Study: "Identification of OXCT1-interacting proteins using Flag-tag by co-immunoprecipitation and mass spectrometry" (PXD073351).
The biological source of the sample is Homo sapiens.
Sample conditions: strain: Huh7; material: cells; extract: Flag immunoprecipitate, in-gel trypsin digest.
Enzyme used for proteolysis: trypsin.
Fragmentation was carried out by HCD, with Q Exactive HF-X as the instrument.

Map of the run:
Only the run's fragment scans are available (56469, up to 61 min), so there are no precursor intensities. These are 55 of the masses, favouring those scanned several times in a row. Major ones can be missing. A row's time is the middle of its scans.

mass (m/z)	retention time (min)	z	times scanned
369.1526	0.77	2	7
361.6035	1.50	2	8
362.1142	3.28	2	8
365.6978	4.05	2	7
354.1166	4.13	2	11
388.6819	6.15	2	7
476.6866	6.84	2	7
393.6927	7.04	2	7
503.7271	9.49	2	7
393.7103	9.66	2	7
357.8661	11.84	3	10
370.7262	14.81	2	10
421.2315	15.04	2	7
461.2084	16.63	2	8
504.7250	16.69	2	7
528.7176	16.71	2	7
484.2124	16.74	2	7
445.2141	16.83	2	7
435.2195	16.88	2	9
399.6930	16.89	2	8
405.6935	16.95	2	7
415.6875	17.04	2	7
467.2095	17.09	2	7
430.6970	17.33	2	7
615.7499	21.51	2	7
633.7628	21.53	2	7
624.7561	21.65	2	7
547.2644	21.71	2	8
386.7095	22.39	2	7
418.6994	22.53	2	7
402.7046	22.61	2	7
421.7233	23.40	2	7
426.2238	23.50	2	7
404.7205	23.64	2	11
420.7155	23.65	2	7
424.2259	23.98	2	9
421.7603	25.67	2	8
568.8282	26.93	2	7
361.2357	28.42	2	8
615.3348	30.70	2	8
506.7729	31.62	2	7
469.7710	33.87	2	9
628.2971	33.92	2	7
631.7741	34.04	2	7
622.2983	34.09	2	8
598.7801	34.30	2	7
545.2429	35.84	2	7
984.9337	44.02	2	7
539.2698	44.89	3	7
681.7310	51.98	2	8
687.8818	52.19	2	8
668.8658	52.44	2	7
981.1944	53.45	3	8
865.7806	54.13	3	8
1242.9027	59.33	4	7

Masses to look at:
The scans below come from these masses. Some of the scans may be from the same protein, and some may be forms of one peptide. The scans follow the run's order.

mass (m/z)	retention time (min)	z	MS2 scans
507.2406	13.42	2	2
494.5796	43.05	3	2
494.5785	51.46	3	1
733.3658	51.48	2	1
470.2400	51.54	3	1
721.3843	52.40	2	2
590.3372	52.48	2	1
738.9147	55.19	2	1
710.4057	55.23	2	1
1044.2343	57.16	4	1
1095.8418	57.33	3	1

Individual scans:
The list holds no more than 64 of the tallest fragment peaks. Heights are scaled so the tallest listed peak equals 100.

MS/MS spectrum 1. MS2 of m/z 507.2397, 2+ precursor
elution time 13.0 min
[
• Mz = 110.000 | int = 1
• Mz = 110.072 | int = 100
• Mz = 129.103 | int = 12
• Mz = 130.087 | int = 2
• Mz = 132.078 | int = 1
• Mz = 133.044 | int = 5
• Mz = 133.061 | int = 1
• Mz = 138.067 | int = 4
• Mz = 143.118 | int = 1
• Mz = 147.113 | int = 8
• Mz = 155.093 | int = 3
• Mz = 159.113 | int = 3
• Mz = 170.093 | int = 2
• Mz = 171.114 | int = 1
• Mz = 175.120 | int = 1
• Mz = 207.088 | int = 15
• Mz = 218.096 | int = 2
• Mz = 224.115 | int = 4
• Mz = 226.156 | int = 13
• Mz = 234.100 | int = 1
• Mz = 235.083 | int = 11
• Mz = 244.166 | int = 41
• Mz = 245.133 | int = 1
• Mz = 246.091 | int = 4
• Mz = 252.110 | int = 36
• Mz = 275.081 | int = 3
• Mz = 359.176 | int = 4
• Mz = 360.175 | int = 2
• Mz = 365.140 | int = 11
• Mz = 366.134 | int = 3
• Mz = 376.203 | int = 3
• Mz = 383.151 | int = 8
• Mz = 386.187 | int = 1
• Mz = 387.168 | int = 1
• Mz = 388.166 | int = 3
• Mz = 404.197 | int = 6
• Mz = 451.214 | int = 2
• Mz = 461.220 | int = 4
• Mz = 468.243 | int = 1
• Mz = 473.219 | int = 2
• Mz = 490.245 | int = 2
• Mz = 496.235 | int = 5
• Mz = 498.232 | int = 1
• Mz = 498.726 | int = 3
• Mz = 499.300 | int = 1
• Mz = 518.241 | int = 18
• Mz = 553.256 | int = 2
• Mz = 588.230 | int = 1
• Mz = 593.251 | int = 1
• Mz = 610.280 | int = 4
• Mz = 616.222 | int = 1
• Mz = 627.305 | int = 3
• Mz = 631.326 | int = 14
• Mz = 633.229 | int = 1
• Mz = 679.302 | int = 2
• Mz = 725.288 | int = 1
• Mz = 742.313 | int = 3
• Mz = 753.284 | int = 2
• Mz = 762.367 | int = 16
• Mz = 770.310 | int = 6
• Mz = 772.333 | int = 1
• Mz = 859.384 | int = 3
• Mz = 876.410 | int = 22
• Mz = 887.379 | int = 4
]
Annotation: 147.113 [y_1]; 244.166 [y_2]; 404.197 [y_3]; 461.220 [y_4]; 518.241 [y_5]; 631.326 [y_6]; 762.367 [y_7]; 876.410 [y_8]; 252.110 [b_2]; 383.151 [b_3]; 496.235 [b_4]; 553.256 [b_5]; 610.280 [b_6]; 770.310 [b_7]; 129.103 [y_1-H2O]; 130.087 [y_1-NH3]; 226.156 [y_2-H2O]; 386.187 [y_3-H2O]; 387.168 [y_3-NH3]; 859.384 [y_8-NH3]; 234.100 [b_2-H2O]; 235.083 [b_2-NH3]; 365.140 [b_3-H2O]; 593.251 [b_6-NH3]; 753.284 [b_7-NH3]; 224.115 [a_2]; 468.243 [a_4]; 742.313 [a_7]; 498.232 [prec-H2O²⁺]; 498.726 [prec-NH3²⁺]; 143.118 [LG-CO internal]; 171.114 [LG internal]; 218.096 [NM-CO internal]; 245.133 [ML internal]; 246.091 [NM internal]; 275.081 [GGC(cam) internal]; 359.176 [NML internal]; 388.166 [LGGC(cam) internal]; 110.072 [immonium H]; 133.044 [immonium C(cam)]
Match: HNMLGGC(cam)PK
Assignment confidence: 99%
From: Glutathione S-transferase class-mu 26 kDa isozyme (P08515, Schistosoma japonicum)

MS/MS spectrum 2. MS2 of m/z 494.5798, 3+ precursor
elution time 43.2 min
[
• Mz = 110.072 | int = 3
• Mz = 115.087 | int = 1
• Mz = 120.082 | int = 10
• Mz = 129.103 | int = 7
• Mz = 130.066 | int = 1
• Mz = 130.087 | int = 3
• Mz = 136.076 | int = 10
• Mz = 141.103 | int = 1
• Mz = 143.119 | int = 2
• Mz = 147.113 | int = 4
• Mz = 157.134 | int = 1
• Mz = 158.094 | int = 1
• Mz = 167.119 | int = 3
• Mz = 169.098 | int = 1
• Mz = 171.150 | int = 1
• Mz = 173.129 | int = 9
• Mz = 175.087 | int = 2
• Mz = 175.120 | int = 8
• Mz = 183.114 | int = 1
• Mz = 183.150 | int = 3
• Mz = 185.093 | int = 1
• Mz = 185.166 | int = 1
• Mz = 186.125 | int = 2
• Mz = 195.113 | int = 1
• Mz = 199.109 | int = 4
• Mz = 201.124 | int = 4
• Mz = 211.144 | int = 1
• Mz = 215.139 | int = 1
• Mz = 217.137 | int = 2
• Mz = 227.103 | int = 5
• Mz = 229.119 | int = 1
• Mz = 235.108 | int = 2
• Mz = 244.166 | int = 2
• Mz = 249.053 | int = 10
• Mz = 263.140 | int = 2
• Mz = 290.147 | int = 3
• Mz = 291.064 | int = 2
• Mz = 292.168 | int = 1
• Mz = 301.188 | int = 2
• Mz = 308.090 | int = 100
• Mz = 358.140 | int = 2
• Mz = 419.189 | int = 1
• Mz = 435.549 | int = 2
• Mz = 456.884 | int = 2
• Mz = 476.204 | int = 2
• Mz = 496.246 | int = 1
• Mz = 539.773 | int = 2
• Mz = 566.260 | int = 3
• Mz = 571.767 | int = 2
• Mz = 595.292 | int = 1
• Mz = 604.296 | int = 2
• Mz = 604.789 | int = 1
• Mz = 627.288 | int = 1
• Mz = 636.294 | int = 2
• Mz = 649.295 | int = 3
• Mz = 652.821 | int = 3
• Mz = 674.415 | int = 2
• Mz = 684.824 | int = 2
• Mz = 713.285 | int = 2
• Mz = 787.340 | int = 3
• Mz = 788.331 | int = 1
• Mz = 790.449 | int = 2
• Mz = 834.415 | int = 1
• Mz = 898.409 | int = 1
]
Annotation: 175.120 [y_1]; 290.147 [y_2]; 419.189 [y_3]; 566.260 [y_4]; 713.285 [y_5]; 898.409 [y_6]; 571.767 [y_8²⁺]; 636.294 [y_9²⁺]; 684.824 [y_10²⁺]; 456.884 [y_10³⁺]; 211.144 [b_2]; 158.094 [y_1-NH3]; 649.295 [y_5-CH4SO]; 834.415 [y_6-CH4SO]; 539.773 [y_8-CH4SO²⁺]; 604.296 [y_9-CH4SO²⁺]; 627.288 [y_9-H2O²⁺]; 652.821 [y_10-CH4SO²⁺]; 183.150 [a_2]; 120.082 [immonium F]
Match: LPEMLK(cam)M(ox)FEDR
Assignment confidence: 70%
Close rivals: none of these - 30%
From: Glutathione S-transferase class-mu 26 kDa isozyme (P08515, Schistosoma japonicum), if the peptide is right

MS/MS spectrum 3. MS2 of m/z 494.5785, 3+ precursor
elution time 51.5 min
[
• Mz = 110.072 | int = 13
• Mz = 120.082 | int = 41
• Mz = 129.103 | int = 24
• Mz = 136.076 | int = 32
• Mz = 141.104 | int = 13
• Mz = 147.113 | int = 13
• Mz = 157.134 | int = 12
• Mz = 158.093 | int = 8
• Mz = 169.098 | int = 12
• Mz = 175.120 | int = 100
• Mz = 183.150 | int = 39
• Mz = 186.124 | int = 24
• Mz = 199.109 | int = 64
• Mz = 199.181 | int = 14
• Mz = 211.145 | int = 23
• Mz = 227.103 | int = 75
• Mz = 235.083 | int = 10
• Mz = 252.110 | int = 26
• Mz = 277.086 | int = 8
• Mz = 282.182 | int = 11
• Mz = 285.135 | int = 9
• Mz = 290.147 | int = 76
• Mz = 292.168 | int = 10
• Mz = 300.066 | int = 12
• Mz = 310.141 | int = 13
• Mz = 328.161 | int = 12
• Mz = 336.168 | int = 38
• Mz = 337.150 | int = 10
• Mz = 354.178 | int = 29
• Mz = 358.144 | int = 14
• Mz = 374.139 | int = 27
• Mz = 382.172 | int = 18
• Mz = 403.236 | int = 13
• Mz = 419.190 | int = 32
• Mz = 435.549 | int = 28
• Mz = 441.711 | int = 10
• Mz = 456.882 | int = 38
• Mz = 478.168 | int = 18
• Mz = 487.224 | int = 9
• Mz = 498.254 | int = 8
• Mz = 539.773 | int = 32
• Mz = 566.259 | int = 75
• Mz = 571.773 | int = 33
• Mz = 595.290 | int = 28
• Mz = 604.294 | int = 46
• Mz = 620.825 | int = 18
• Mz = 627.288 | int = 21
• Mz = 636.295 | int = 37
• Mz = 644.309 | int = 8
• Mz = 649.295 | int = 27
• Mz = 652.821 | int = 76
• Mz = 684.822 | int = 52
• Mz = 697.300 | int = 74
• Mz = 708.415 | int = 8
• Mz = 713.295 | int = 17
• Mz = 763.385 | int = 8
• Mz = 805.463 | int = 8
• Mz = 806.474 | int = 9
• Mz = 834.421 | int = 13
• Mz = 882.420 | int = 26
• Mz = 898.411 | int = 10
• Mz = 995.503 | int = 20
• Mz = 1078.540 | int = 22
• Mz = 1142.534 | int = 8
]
Annotation: 175.120 [y_1]; 290.147 [y_2]; 419.190 [y_3]; 566.259 [y_4]; 697.300 [y_5]; 882.420 [y_6]; 441.711 [y_6²⁺]; 995.503 [y_7]; 498.254 [y_7²⁺]; 1142.534 [y_8]; 571.773 [y_8²⁺]; 636.295 [y_9²⁺]; 684.822 [y_10²⁺]; 456.882 [y_10³⁺]; 211.145 [b_2]; 487.224 [b_4]; 158.093 [y_1-NH3]; 1078.540 [y_8-CH4SO]; 539.773 [y_8-CH4SO²⁺]; 604.294 [y_9-CH4SO²⁺]; 627.288 [y_9-H2O²⁺]; 652.821 [y_10-CH4SO²⁺]; 183.150 [a_2]; 199.109 [PE-CO internal]; 227.103 [PE internal]; 277.086 [EM(ox) internal]; 374.139 [PEM(ox) internal]; 120.082 [immonium F]
Match: LPEM(ox)LK(cam)MFEDR
Assignment confidence: 75%
Close rivals: none of these - 25%
From: Glutathione S-transferase class-mu 26 kDa isozyme (P08515, Schistosoma japonicum), if the peptide is right

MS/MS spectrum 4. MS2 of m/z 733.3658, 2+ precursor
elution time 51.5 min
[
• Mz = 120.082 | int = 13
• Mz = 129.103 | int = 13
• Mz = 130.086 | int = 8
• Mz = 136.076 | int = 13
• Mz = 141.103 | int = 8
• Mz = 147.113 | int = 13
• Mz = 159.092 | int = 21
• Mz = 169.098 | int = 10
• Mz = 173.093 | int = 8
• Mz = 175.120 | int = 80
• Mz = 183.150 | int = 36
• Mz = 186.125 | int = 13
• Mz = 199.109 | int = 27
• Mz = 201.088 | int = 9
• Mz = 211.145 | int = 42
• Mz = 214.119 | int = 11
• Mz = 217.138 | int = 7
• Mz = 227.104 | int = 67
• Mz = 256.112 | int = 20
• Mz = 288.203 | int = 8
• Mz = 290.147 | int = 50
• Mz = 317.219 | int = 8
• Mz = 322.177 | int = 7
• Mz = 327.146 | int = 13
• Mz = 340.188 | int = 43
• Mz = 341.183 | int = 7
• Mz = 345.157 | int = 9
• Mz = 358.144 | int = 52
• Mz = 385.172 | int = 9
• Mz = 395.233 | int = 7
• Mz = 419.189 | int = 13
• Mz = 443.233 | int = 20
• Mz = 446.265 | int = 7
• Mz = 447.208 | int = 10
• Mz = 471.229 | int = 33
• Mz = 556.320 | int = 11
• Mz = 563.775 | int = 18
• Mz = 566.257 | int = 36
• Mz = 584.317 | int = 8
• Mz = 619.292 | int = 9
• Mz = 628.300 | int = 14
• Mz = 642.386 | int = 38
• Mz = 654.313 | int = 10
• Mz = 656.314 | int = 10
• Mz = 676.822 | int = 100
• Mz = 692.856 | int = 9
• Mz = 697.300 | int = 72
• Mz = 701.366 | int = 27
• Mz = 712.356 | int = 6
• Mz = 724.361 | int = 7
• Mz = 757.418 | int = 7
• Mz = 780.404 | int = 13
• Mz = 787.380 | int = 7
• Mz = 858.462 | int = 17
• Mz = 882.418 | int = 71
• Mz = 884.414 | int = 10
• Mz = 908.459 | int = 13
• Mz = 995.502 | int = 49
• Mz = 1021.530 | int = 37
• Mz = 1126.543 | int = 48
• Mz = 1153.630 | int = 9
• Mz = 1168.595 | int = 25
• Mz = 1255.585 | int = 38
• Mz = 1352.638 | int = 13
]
Annotation: 175.120 [y_1]; 290.147 [y_2]; 419.189 [y_3]; 566.257 [y_4]; 697.300 [y_5]; 882.418 [y_6]; 995.502 [y_7]; 1126.543 [y_8]; 563.775 [y_8²⁺]; 1255.585 [y_9]; 628.300 [y_9²⁺]; 1352.638 [y_10]; 676.822 [y_10²⁺]; 211.145 [b_2]; 340.188 [b_3]; 471.229 [b_4]; 584.317 [b_5]; 619.292 [y_9-H2O²⁺]; 322.177 [b_3-H2O]; 183.150 [a_2]; 443.233 [a_4]; 556.320 [a_5]; 724.361 [prec-H2O²⁺]; 199.109 [PE-CO internal]; 227.104 [PE internal]; 358.144 [PEM internal]; 120.082 [immonium F]
Match: LPEMLK(cam)MFEDR
Assignment confidence: 90%
From: Glutathione S-transferase class-mu 26 kDa isozyme (P08515, Schistosoma japonicum)

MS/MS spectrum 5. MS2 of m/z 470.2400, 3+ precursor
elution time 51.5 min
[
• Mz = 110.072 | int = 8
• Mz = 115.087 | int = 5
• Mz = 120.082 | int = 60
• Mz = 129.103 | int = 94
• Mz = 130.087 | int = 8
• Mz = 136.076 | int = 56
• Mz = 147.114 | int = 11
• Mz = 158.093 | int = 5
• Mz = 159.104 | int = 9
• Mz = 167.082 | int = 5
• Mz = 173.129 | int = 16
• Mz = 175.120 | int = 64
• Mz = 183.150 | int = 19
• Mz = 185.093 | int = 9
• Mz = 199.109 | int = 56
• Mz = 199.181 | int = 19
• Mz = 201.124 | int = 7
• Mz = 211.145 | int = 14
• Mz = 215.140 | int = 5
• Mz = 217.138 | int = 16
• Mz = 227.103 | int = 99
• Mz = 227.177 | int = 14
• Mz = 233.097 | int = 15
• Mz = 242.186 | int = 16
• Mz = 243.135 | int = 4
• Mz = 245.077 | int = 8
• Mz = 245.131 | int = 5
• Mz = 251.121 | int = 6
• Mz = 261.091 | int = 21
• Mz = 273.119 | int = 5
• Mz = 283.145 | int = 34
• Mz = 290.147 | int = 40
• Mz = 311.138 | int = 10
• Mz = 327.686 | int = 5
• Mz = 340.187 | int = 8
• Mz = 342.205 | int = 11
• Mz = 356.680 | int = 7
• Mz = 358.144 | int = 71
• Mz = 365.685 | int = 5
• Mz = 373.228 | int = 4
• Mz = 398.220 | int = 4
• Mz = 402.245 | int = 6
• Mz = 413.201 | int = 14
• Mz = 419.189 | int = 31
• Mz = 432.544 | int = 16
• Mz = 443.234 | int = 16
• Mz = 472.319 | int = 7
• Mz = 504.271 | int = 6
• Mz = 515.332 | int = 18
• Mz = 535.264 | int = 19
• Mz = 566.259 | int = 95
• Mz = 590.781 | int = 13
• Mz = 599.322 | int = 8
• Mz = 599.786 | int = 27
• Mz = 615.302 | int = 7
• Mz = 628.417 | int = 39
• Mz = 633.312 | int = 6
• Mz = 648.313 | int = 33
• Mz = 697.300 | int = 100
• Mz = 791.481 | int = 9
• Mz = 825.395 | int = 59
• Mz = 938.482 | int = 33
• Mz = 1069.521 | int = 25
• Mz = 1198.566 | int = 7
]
Against scan 4, the neutral mass is about 57.02 Da lighter. Recurring here: that scan's b_2, b_3, y_1, y_2, y_3, y_4 and y_5. Shifted by that mass, divided by the ion's charge: that scan's y_6 to 825.395, y_7 to 938.482, y_8 to 1069.521, y_8²⁺ to 535.264, y_9 to 1198.566.
Annotation: 175.120 [y_1]; 290.147 [y_2]; 419.189 [y_3]; 566.259 [y_4]; 697.300 [y_5]; 825.395 [y_6]; 413.201 [y_6²⁺]; 938.482 [y_7]; 1069.521 [y_8]; 535.264 [y_8²⁺]; 1198.566 [y_9]; 599.786 [y_9²⁺]; 648.313 [y_10²⁺]; 432.544 [y_10³⁺]; 211.145 [b_2]; 340.187 [b_3]; 158.093 [y_1-NH3]; 273.119 [y_2-NH3]; 590.781 [y_9-H2O²⁺]; 183.150 [a_2]; 199.109 [PE-CO internal]; 217.138 [ML-CO internal]; 227.103 [PE internal]; 233.097 [EM-CO internal]; 242.186 [LK internal]; 245.077 [ED internal]; 245.131 [ML internal]; 261.091 [EM internal]; 358.144 [PEM internal]; 373.228 [MLK internal]; 504.271 [MLKM internal]; 599.322 [PEMLK internal]; 120.082 [immonium F]
Match: LPEMLKMFEDR
Assignment confidence: 99%
From: Glutathione S-transferase class-mu 26 kDa isozyme (P08515, Schistosoma japonicum)

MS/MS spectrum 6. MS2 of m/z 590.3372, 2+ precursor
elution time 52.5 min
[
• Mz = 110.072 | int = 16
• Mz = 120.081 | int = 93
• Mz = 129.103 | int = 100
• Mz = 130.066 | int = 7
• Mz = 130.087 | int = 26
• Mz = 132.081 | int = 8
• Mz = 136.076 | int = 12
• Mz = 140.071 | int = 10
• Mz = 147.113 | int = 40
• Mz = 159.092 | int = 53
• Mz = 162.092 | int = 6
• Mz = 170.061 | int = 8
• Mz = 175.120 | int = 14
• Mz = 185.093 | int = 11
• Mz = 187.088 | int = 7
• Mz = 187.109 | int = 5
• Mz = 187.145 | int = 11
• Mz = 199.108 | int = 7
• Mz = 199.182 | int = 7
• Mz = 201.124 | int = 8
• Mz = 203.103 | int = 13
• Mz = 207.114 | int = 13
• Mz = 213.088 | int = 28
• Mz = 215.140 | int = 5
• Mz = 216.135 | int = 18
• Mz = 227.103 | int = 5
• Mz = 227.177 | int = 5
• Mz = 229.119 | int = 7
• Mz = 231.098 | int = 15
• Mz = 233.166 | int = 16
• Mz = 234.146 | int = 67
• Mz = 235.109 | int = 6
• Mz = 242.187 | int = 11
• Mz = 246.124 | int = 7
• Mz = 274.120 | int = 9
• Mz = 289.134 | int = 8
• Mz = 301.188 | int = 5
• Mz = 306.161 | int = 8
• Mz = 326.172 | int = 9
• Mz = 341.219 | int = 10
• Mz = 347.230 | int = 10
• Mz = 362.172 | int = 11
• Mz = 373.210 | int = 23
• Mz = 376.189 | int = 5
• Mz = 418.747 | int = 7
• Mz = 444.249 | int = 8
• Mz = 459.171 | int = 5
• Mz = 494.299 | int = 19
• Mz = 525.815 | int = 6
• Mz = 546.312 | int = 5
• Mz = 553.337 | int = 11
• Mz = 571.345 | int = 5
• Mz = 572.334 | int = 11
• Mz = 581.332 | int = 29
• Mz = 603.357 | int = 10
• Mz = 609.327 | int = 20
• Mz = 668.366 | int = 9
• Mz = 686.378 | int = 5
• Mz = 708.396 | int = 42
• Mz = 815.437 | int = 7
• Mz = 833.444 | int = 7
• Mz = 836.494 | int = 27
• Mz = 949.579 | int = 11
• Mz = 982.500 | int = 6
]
Annotation: 147.113 [y_1]; 234.146 [y_2]; 347.230 [y_3]; 494.299 [y_4]; 609.327 [y_5]; 708.396 [y_6]; 836.494 [y_7]; 418.747 [y_7²⁺]; 949.579 [y_8]; 525.815 [y_9²⁺]; 231.098 [b_2]; 571.345 [b_5]; 686.378 [b_6]; 833.444 [b_7]; 129.103 [y_1-H2O]; 130.087 [y_1-NH3]; 216.135 [y_2-H2O]; 213.088 [b_2-H2O]; 326.172 [b_3-H2O]; 553.337 [b_5-H2O]; 668.366 [b_6-H2O]; 815.437 [b_7-H2O]; 203.103 [a_2]; 581.332 [prec-H2O²⁺]; 187.145 [TL-CO internal]; 201.124 [LS internal]; 215.140 [TL internal]; 242.187 [LK internal]; 362.172 [VDF internal]; 376.189 [DFL internal]; 120.081 [immonium F]
Match: ETLKVDFLSK
Assignment confidence: 99%
From: Glutathione S-transferase class-mu 26 kDa isozyme (P08515, Schistosoma japonicum)

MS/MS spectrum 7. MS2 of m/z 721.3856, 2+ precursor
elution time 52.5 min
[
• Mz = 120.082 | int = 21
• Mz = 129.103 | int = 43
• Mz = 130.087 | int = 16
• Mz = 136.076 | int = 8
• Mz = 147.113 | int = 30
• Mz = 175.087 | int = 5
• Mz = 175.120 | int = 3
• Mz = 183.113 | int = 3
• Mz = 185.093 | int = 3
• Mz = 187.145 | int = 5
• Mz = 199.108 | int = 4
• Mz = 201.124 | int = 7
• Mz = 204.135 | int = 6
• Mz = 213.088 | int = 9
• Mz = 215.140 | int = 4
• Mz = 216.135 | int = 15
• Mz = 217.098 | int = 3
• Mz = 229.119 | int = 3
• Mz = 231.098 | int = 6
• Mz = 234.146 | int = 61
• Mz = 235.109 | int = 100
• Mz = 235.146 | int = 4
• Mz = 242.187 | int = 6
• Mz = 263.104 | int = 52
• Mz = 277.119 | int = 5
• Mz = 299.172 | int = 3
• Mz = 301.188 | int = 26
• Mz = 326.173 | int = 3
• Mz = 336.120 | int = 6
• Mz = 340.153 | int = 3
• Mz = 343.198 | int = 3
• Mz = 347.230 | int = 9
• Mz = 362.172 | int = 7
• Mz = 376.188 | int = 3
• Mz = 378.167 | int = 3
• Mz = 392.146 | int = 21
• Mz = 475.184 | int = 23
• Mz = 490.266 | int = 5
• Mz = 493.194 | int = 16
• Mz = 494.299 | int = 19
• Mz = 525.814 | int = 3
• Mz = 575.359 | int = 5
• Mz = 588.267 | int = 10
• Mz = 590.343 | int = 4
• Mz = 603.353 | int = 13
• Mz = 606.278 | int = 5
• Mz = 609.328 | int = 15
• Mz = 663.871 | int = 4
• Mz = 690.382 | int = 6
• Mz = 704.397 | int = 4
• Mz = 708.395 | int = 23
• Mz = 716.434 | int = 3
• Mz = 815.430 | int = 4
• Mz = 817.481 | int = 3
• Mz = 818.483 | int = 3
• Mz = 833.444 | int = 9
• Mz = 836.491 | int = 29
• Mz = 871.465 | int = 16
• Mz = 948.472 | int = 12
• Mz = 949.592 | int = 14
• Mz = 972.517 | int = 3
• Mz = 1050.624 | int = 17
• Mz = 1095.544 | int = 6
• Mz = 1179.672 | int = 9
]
Compared with scan 6, this peptide measures about 262.10 Da heavier. Shared peaks include that scan's y_1, y_2, y_3, y_4, y_5, y_6, y_7 and y_9²⁺. Moved by the same mass: scan 6's b_2 to 493.194 (b_4 here), b_5 to 833.444 (b_7 here), b_6 to 948.472 (b_8 here), b_7 to 1095.544 (b_9 here).
Annotation: 147.113 [y_1]; 234.146 [y_2]; 347.230 [y_3]; 494.299 [y_4]; 609.328 [y_5]; 708.395 [y_6]; 836.491 [y_7]; 1050.624 [y_9]; 525.814 [y_9²⁺]; 1179.672 [y_10]; 590.343 [y_10²⁺]; 663.871 [y_11²⁺]; 263.104 [b_2]; 392.146 [b_3]; 493.194 [b_4]; 606.278 [b_5]; 833.444 [b_7]; 948.472 [b_8]; 1095.544 [b_9]; 129.103 [y_1-H2O]; 130.087 [y_1-NH3]; 216.135 [y_2-H2O]; 690.382 [y_6-H2O]; 818.483 [y_7-H2O]; 475.184 [b_4-H2O]; 588.267 [b_5-H2O]; 815.430 [b_7-H2O]; 235.109 [a_2]; 183.113 [LS-H2O internal]; 187.145 [TL-CO internal]; 201.124 [LS internal]; 213.088 [ET-H2O internal]; 215.140 [TL internal]; 231.098 [ET internal]; 242.187 [LK internal]; 277.119 [FE internal]; 343.198 [KVD internal]; 362.172 [VDF internal]; 376.188 [DFL internal]; 378.167 [FET internal]; 490.266 [KVDF internal]; 120.082 [immonium F]
Match: DFETLKVDFLSK
Assignment confidence: 99%
From: Glutathione S-transferase class-mu 26 kDa isozyme (P08515, Schistosoma japonicum)

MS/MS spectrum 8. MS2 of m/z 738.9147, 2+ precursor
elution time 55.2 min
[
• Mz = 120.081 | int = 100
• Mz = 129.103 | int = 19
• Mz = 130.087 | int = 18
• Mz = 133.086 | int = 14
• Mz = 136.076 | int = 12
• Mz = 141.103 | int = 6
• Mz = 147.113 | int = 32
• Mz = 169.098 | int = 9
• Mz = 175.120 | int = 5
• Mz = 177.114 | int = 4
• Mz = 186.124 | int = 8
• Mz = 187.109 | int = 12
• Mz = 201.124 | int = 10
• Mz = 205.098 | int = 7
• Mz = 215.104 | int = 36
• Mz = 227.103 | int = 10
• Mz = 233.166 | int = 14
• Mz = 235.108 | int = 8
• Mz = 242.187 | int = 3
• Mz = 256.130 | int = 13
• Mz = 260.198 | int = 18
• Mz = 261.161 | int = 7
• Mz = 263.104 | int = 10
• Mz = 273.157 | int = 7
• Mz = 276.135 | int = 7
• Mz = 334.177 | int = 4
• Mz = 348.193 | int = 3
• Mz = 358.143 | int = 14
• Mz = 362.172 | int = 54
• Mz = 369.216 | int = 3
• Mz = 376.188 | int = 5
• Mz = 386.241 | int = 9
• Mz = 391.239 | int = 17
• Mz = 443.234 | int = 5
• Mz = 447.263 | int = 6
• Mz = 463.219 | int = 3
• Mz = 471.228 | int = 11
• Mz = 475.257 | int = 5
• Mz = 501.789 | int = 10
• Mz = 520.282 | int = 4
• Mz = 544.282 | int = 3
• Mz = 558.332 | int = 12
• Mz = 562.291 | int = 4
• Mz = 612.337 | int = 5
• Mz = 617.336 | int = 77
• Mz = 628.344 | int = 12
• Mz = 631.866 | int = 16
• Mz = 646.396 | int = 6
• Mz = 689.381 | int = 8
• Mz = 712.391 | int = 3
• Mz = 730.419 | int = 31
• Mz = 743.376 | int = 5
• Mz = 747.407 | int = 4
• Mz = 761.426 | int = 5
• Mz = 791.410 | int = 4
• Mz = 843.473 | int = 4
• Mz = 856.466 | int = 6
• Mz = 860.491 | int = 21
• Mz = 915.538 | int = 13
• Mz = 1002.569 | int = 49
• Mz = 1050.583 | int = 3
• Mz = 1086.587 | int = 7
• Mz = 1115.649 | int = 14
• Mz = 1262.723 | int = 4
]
Annotation: 147.113 [y_1]; 260.198 [y_2]; 391.239 [y_3]; 520.282 [y_4]; 617.336 [y_5]; 730.419 [y_6]; 915.538 [y_7]; 1002.569 [y_8]; 501.789 [y_8²⁺]; 1115.649 [y_9]; 558.332 [y_9²⁺]; 1262.723 [y_10]; 631.866 [y_10²⁺]; 689.381 [y_11²⁺]; 215.104 [b_2]; 362.172 [b_3]; 475.257 [b_4]; 562.291 [b_5]; 747.407 [b_6]; 860.491 [b_7]; 1086.587 [b_9]; 129.103 [y_1-H2O]; 130.087 [y_1-NH3]; 242.187 [y_2-H2O]; 544.282 [b_5-H2O]; 843.473 [b_7-NH3]; 187.109 [a_2]; 334.177 [a_3]; 447.263 [a_4]; 201.124 [LS internal]; 227.103 [PE internal]; 233.166 [FL-CO internal]; 235.108 [DF-CO internal]; 261.161 [FL internal]; 263.104 [DF internal]; 273.157 [SK(cam) internal]; 348.193 [FLS internal]; 358.143 [PEM internal]; 376.188 [DFL internal]; 386.241 [LSK(cam) internal]; 463.219 [DFLS internal]; 471.228 [LPEM internal]; 120.081 [immonium F]
Match: VDFLSK(cam)LPEMLK
Assignment confidence: 90%
From: Glutathione S-transferase class-mu 26 kDa isozyme (P08515, Schistosoma japonicum)

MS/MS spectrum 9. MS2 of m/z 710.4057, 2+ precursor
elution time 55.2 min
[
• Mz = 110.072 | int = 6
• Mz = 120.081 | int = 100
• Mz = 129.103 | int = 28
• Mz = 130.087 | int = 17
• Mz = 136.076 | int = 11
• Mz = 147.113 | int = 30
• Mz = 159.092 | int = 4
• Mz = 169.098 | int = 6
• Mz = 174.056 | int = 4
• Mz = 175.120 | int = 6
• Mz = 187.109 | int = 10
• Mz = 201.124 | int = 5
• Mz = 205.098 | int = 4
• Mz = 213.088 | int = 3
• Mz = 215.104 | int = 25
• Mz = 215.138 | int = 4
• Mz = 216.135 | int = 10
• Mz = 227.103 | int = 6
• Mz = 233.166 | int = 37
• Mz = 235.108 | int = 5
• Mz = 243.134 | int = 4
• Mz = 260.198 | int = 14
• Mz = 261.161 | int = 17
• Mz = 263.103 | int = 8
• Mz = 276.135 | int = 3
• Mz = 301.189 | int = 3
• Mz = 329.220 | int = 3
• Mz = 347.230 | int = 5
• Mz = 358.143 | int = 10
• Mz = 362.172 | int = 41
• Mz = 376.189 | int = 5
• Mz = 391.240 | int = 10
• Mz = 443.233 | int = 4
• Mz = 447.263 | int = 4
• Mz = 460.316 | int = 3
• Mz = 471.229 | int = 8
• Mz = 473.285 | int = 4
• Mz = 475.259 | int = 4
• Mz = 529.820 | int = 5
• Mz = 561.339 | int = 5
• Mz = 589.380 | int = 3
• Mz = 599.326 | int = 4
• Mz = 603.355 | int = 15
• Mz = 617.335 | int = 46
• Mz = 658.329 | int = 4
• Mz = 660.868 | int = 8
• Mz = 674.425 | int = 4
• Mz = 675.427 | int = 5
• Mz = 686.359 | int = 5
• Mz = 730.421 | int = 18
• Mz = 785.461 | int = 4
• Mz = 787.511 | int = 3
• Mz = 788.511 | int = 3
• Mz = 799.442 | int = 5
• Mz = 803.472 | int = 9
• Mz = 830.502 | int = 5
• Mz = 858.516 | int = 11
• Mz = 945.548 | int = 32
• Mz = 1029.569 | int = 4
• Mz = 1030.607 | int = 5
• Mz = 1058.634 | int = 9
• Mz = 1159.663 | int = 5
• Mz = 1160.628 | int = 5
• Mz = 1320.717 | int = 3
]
Against scan 8, this peptide measures about 57.02 Da lighter. Shared peaks include that scan's b_2, b_3, b_4, y_1, y_2, y_3, y_5 and y_6. Moved by the same mass: that scan's b_7 to 803.472, b_9 to 1029.569, y_7 to 858.516, y_8 to 945.548, y_9 to 1058.634.
Annotation: 147.113 [y_1]; 260.198 [y_2]; 391.240 [y_3]; 617.335 [y_5]; 730.421 [y_6]; 858.516 [y_7]; 945.548 [y_8]; 1058.634 [y_9]; 529.820 [y_9²⁺]; 603.355 [y_10²⁺]; 660.868 [y_11²⁺]; 215.104 [b_2]; 362.172 [b_3]; 475.259 [b_4]; 803.472 [b_7]; 1029.569 [b_9]; 129.103 [y_1-H2O]; 130.087 [y_1-NH3]; 599.326 [y_5-H2O]; 785.461 [b_7-H2O]; 187.109 [a_2]; 447.263 [a_4]; 201.124 [LS internal]; 216.135 [SK internal]; 227.103 [PE internal]; 233.166 [FL-CO internal]; 235.108 [DF-CO internal]; 261.161 [FL internal]; 263.103 [DF internal]; 329.220 [LSK internal]; 358.143 [PEM internal]; 376.189 [DFL internal]; 471.229 [LPEM internal]; 120.081 [immonium F]
Match: VDFLSKLPEMLK
Assignment confidence: 99%
From: Glutathione S-transferase class-mu 26 kDa isozyme (P08515, Schistosoma japonicum)

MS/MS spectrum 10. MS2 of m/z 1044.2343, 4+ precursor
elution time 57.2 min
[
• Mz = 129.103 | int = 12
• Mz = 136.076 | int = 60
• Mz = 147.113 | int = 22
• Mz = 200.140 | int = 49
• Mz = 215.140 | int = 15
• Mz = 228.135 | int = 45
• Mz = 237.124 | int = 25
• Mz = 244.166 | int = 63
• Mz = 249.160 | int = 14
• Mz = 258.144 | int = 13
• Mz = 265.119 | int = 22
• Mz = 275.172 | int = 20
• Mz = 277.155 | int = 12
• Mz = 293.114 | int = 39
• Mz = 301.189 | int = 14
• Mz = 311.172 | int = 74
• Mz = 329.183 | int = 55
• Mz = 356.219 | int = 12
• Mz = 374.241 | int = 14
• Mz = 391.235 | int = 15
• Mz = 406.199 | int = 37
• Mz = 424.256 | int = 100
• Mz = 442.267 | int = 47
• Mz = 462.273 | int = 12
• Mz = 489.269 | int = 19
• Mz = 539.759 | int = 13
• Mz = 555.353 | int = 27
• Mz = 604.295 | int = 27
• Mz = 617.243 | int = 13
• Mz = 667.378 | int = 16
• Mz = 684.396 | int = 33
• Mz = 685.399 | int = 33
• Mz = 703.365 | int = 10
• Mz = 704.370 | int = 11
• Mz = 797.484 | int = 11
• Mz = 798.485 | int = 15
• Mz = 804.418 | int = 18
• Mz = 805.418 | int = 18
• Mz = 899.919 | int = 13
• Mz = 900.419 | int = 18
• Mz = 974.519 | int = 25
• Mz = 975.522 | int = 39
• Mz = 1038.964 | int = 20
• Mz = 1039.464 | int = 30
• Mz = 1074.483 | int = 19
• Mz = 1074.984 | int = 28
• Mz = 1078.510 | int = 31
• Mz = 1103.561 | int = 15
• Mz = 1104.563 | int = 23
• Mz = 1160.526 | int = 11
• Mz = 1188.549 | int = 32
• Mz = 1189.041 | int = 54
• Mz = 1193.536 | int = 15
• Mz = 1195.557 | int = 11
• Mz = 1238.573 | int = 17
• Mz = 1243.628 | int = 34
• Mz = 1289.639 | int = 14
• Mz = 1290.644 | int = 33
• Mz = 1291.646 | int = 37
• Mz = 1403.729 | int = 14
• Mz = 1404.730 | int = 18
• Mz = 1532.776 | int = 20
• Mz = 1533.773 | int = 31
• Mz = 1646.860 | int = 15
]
Annotation: 147.113 [y_1]; 244.166 [y_2]; 391.235 [y_3]; 462.273 [y_4]; 1078.510 [y_9]; 539.759 [y_9²⁺]; 1193.536 [y_10]; 265.119 [b_2]; 900.419 [b_8]; 1195.557 [b_10]; 899.919 [b_15²⁺]; 1038.964 [b_17²⁺]; 1074.483 [b_18²⁺]; 129.103 [y_1-H2O]; 237.124 [a_2]; 617.243 [PMC(cam)LD internal]; 136.076 [immonium Y]; 1039.464 [b_17²⁺ 13C]; 1074.984 [b_18²⁺ 13C]
Match: TYLNGDHVTH(cam)PDFMLYDALDVVLYMDPMC(cam)LDAFPK
Assignment confidence: 25%
Close rivals: TYLNGDH(cam)VTHPDFMLYDALDVVLYMDPMC(cam)LDAFPK - 5%; none of these - 70%
Too few site-determining ions to place the modification firmly.
From: Glutathione S-transferase class-mu 26 kDa isozyme (P08515, Schistosoma japonicum), if the peptide is right

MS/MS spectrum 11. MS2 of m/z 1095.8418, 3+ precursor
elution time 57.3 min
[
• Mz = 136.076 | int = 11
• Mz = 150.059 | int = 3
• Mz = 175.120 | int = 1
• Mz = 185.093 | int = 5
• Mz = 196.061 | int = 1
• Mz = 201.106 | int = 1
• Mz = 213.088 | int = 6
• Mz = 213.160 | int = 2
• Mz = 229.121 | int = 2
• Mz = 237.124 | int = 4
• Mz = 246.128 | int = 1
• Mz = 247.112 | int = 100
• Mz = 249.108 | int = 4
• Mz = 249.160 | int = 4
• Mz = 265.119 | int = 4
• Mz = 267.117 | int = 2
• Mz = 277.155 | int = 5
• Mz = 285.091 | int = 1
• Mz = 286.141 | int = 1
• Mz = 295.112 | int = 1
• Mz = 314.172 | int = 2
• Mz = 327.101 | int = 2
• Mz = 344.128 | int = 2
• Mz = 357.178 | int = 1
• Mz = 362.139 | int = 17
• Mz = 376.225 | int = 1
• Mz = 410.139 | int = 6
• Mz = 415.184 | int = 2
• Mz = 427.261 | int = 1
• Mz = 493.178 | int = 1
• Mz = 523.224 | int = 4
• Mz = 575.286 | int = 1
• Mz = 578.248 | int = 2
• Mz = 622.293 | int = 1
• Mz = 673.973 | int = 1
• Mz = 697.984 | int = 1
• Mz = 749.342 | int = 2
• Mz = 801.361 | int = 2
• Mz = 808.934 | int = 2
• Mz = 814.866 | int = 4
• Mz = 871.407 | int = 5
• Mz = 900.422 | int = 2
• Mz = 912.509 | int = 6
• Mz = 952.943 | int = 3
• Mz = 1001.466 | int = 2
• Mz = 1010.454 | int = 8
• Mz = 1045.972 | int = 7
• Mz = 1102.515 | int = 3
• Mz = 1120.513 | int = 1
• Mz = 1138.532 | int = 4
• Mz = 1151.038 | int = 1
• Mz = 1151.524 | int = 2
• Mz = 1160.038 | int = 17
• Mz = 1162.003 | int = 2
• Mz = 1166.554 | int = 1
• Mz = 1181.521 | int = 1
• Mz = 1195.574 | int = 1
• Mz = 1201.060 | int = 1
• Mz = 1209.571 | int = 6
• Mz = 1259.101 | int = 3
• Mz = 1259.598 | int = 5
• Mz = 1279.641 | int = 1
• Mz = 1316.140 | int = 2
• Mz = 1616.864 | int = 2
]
Annotation: 150.059 [y_1]; 247.112 [y_2]; 362.139 [y_3]; 493.178 [y_4]; 1195.574 [y_10]; 265.119 [b_2]; 801.361 [b_7]; 900.422 [b_8]; 1001.466 [b_9]; 1138.532 [b_10]; 749.342 [b_13²⁺]; 814.866 [b_14²⁺]; 871.407 [b_15²⁺]; 952.943 [b_16²⁺]; 1010.454 [b_17²⁺]; 1045.972 [b_18²⁺]; 1102.515 [b_19²⁺]; 1160.038 [b_20²⁺]; 1209.571 [b_21²⁺]; 1259.101 [b_22²⁺]; 344.128 [y_3-H2O]; 1120.513 [b_10-H2O]; 1151.038 [b_20-H2O²⁺]; 1151.524 [b_20-NH3²⁺]; 1201.060 [b_21-NH3²⁺]; 237.124 [a_2]; 185.093 [PD-CO internal]; 213.088 [PD internal]; 213.160 [VL internal]; 229.121 [LD internal]; 249.160 [YL-CO internal]; 267.117 [YM-CO internal]; 277.155 [YL internal]; 295.112 [YM internal]; 314.172 [DVV internal]; 376.225 [VLY internal]; 410.139 [YMD internal]; 415.184 [DALD internal]; 523.224 [MLYD internal]; 136.076 [immonium Y]; 1259.598 [b_22²⁺ 13C]
Match: TYLNGDHVTHPDFMLYDALDVVLYMDPM
Assignment confidence: 99%
From: Glutathione S-transferase class-mu 26 kDa isozyme (P08515, Schistosoma japonicum)

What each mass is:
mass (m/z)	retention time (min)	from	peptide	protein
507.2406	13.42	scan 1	HNMLGGC(cam)PK	Glutathione S-transferase class-mu 26 kDa isozyme (P08515)
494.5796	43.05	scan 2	LPEMLK(cam)M(ox)FEDR (uncertain)	Glutathione S-transferase class-mu 26 kDa isozyme (P08515), if the peptide is right
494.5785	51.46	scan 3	LPEM(ox)LK(cam)MFEDR (uncertain)	Glutathione S-transferase class-mu 26 kDa isozyme (P08515), if the peptide is right
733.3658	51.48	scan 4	LPEMLK(cam)MFEDR	Glutathione S-transferase class-mu 26 kDa isozyme (P08515)
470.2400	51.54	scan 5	LPEMLKMFEDR	Glutathione S-transferase class-mu 26 kDa isozyme (P08515)
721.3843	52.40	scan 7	DFETLKVDFLSK	Glutathione S-transferase class-mu 26 kDa isozyme (P08515)
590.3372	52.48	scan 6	ETLKVDFLSK	Glutathione S-transferase class-mu 26 kDa isozyme (P08515)
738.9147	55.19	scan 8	VDFLSK(cam)LPEMLK	Glutathione S-transferase class-mu 26 kDa isozyme (P08515)
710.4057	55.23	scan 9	VDFLSKLPEMLK	Glutathione S-transferase class-mu 26 kDa isozyme (P08515)
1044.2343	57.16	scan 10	TYLNGDHVTH(cam)PDFMLYDALDVVLYMDPMC(cam)LDAFPK (only a guess)	Glutathione S-transferase class-mu 26 kDa isozyme (P08515), if the peptide is right
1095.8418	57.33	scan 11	TYLNGDHVTHPDFMLYDALDVVLYMDPM	Glutathione S-transferase class-mu 26 kDa isozyme (P08515)

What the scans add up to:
- Scans 1, 4, 5, 6, 7, 8, 9 and 11: 6 peptides of Glutathione S-transferase class-mu 26 kDa isozyme (P08515, Schistosoma japonicum). These scans cover residues 79-87, 114-136 and 141-168 of its 218 residues. Scans 2, 3 and 10 may belong here too.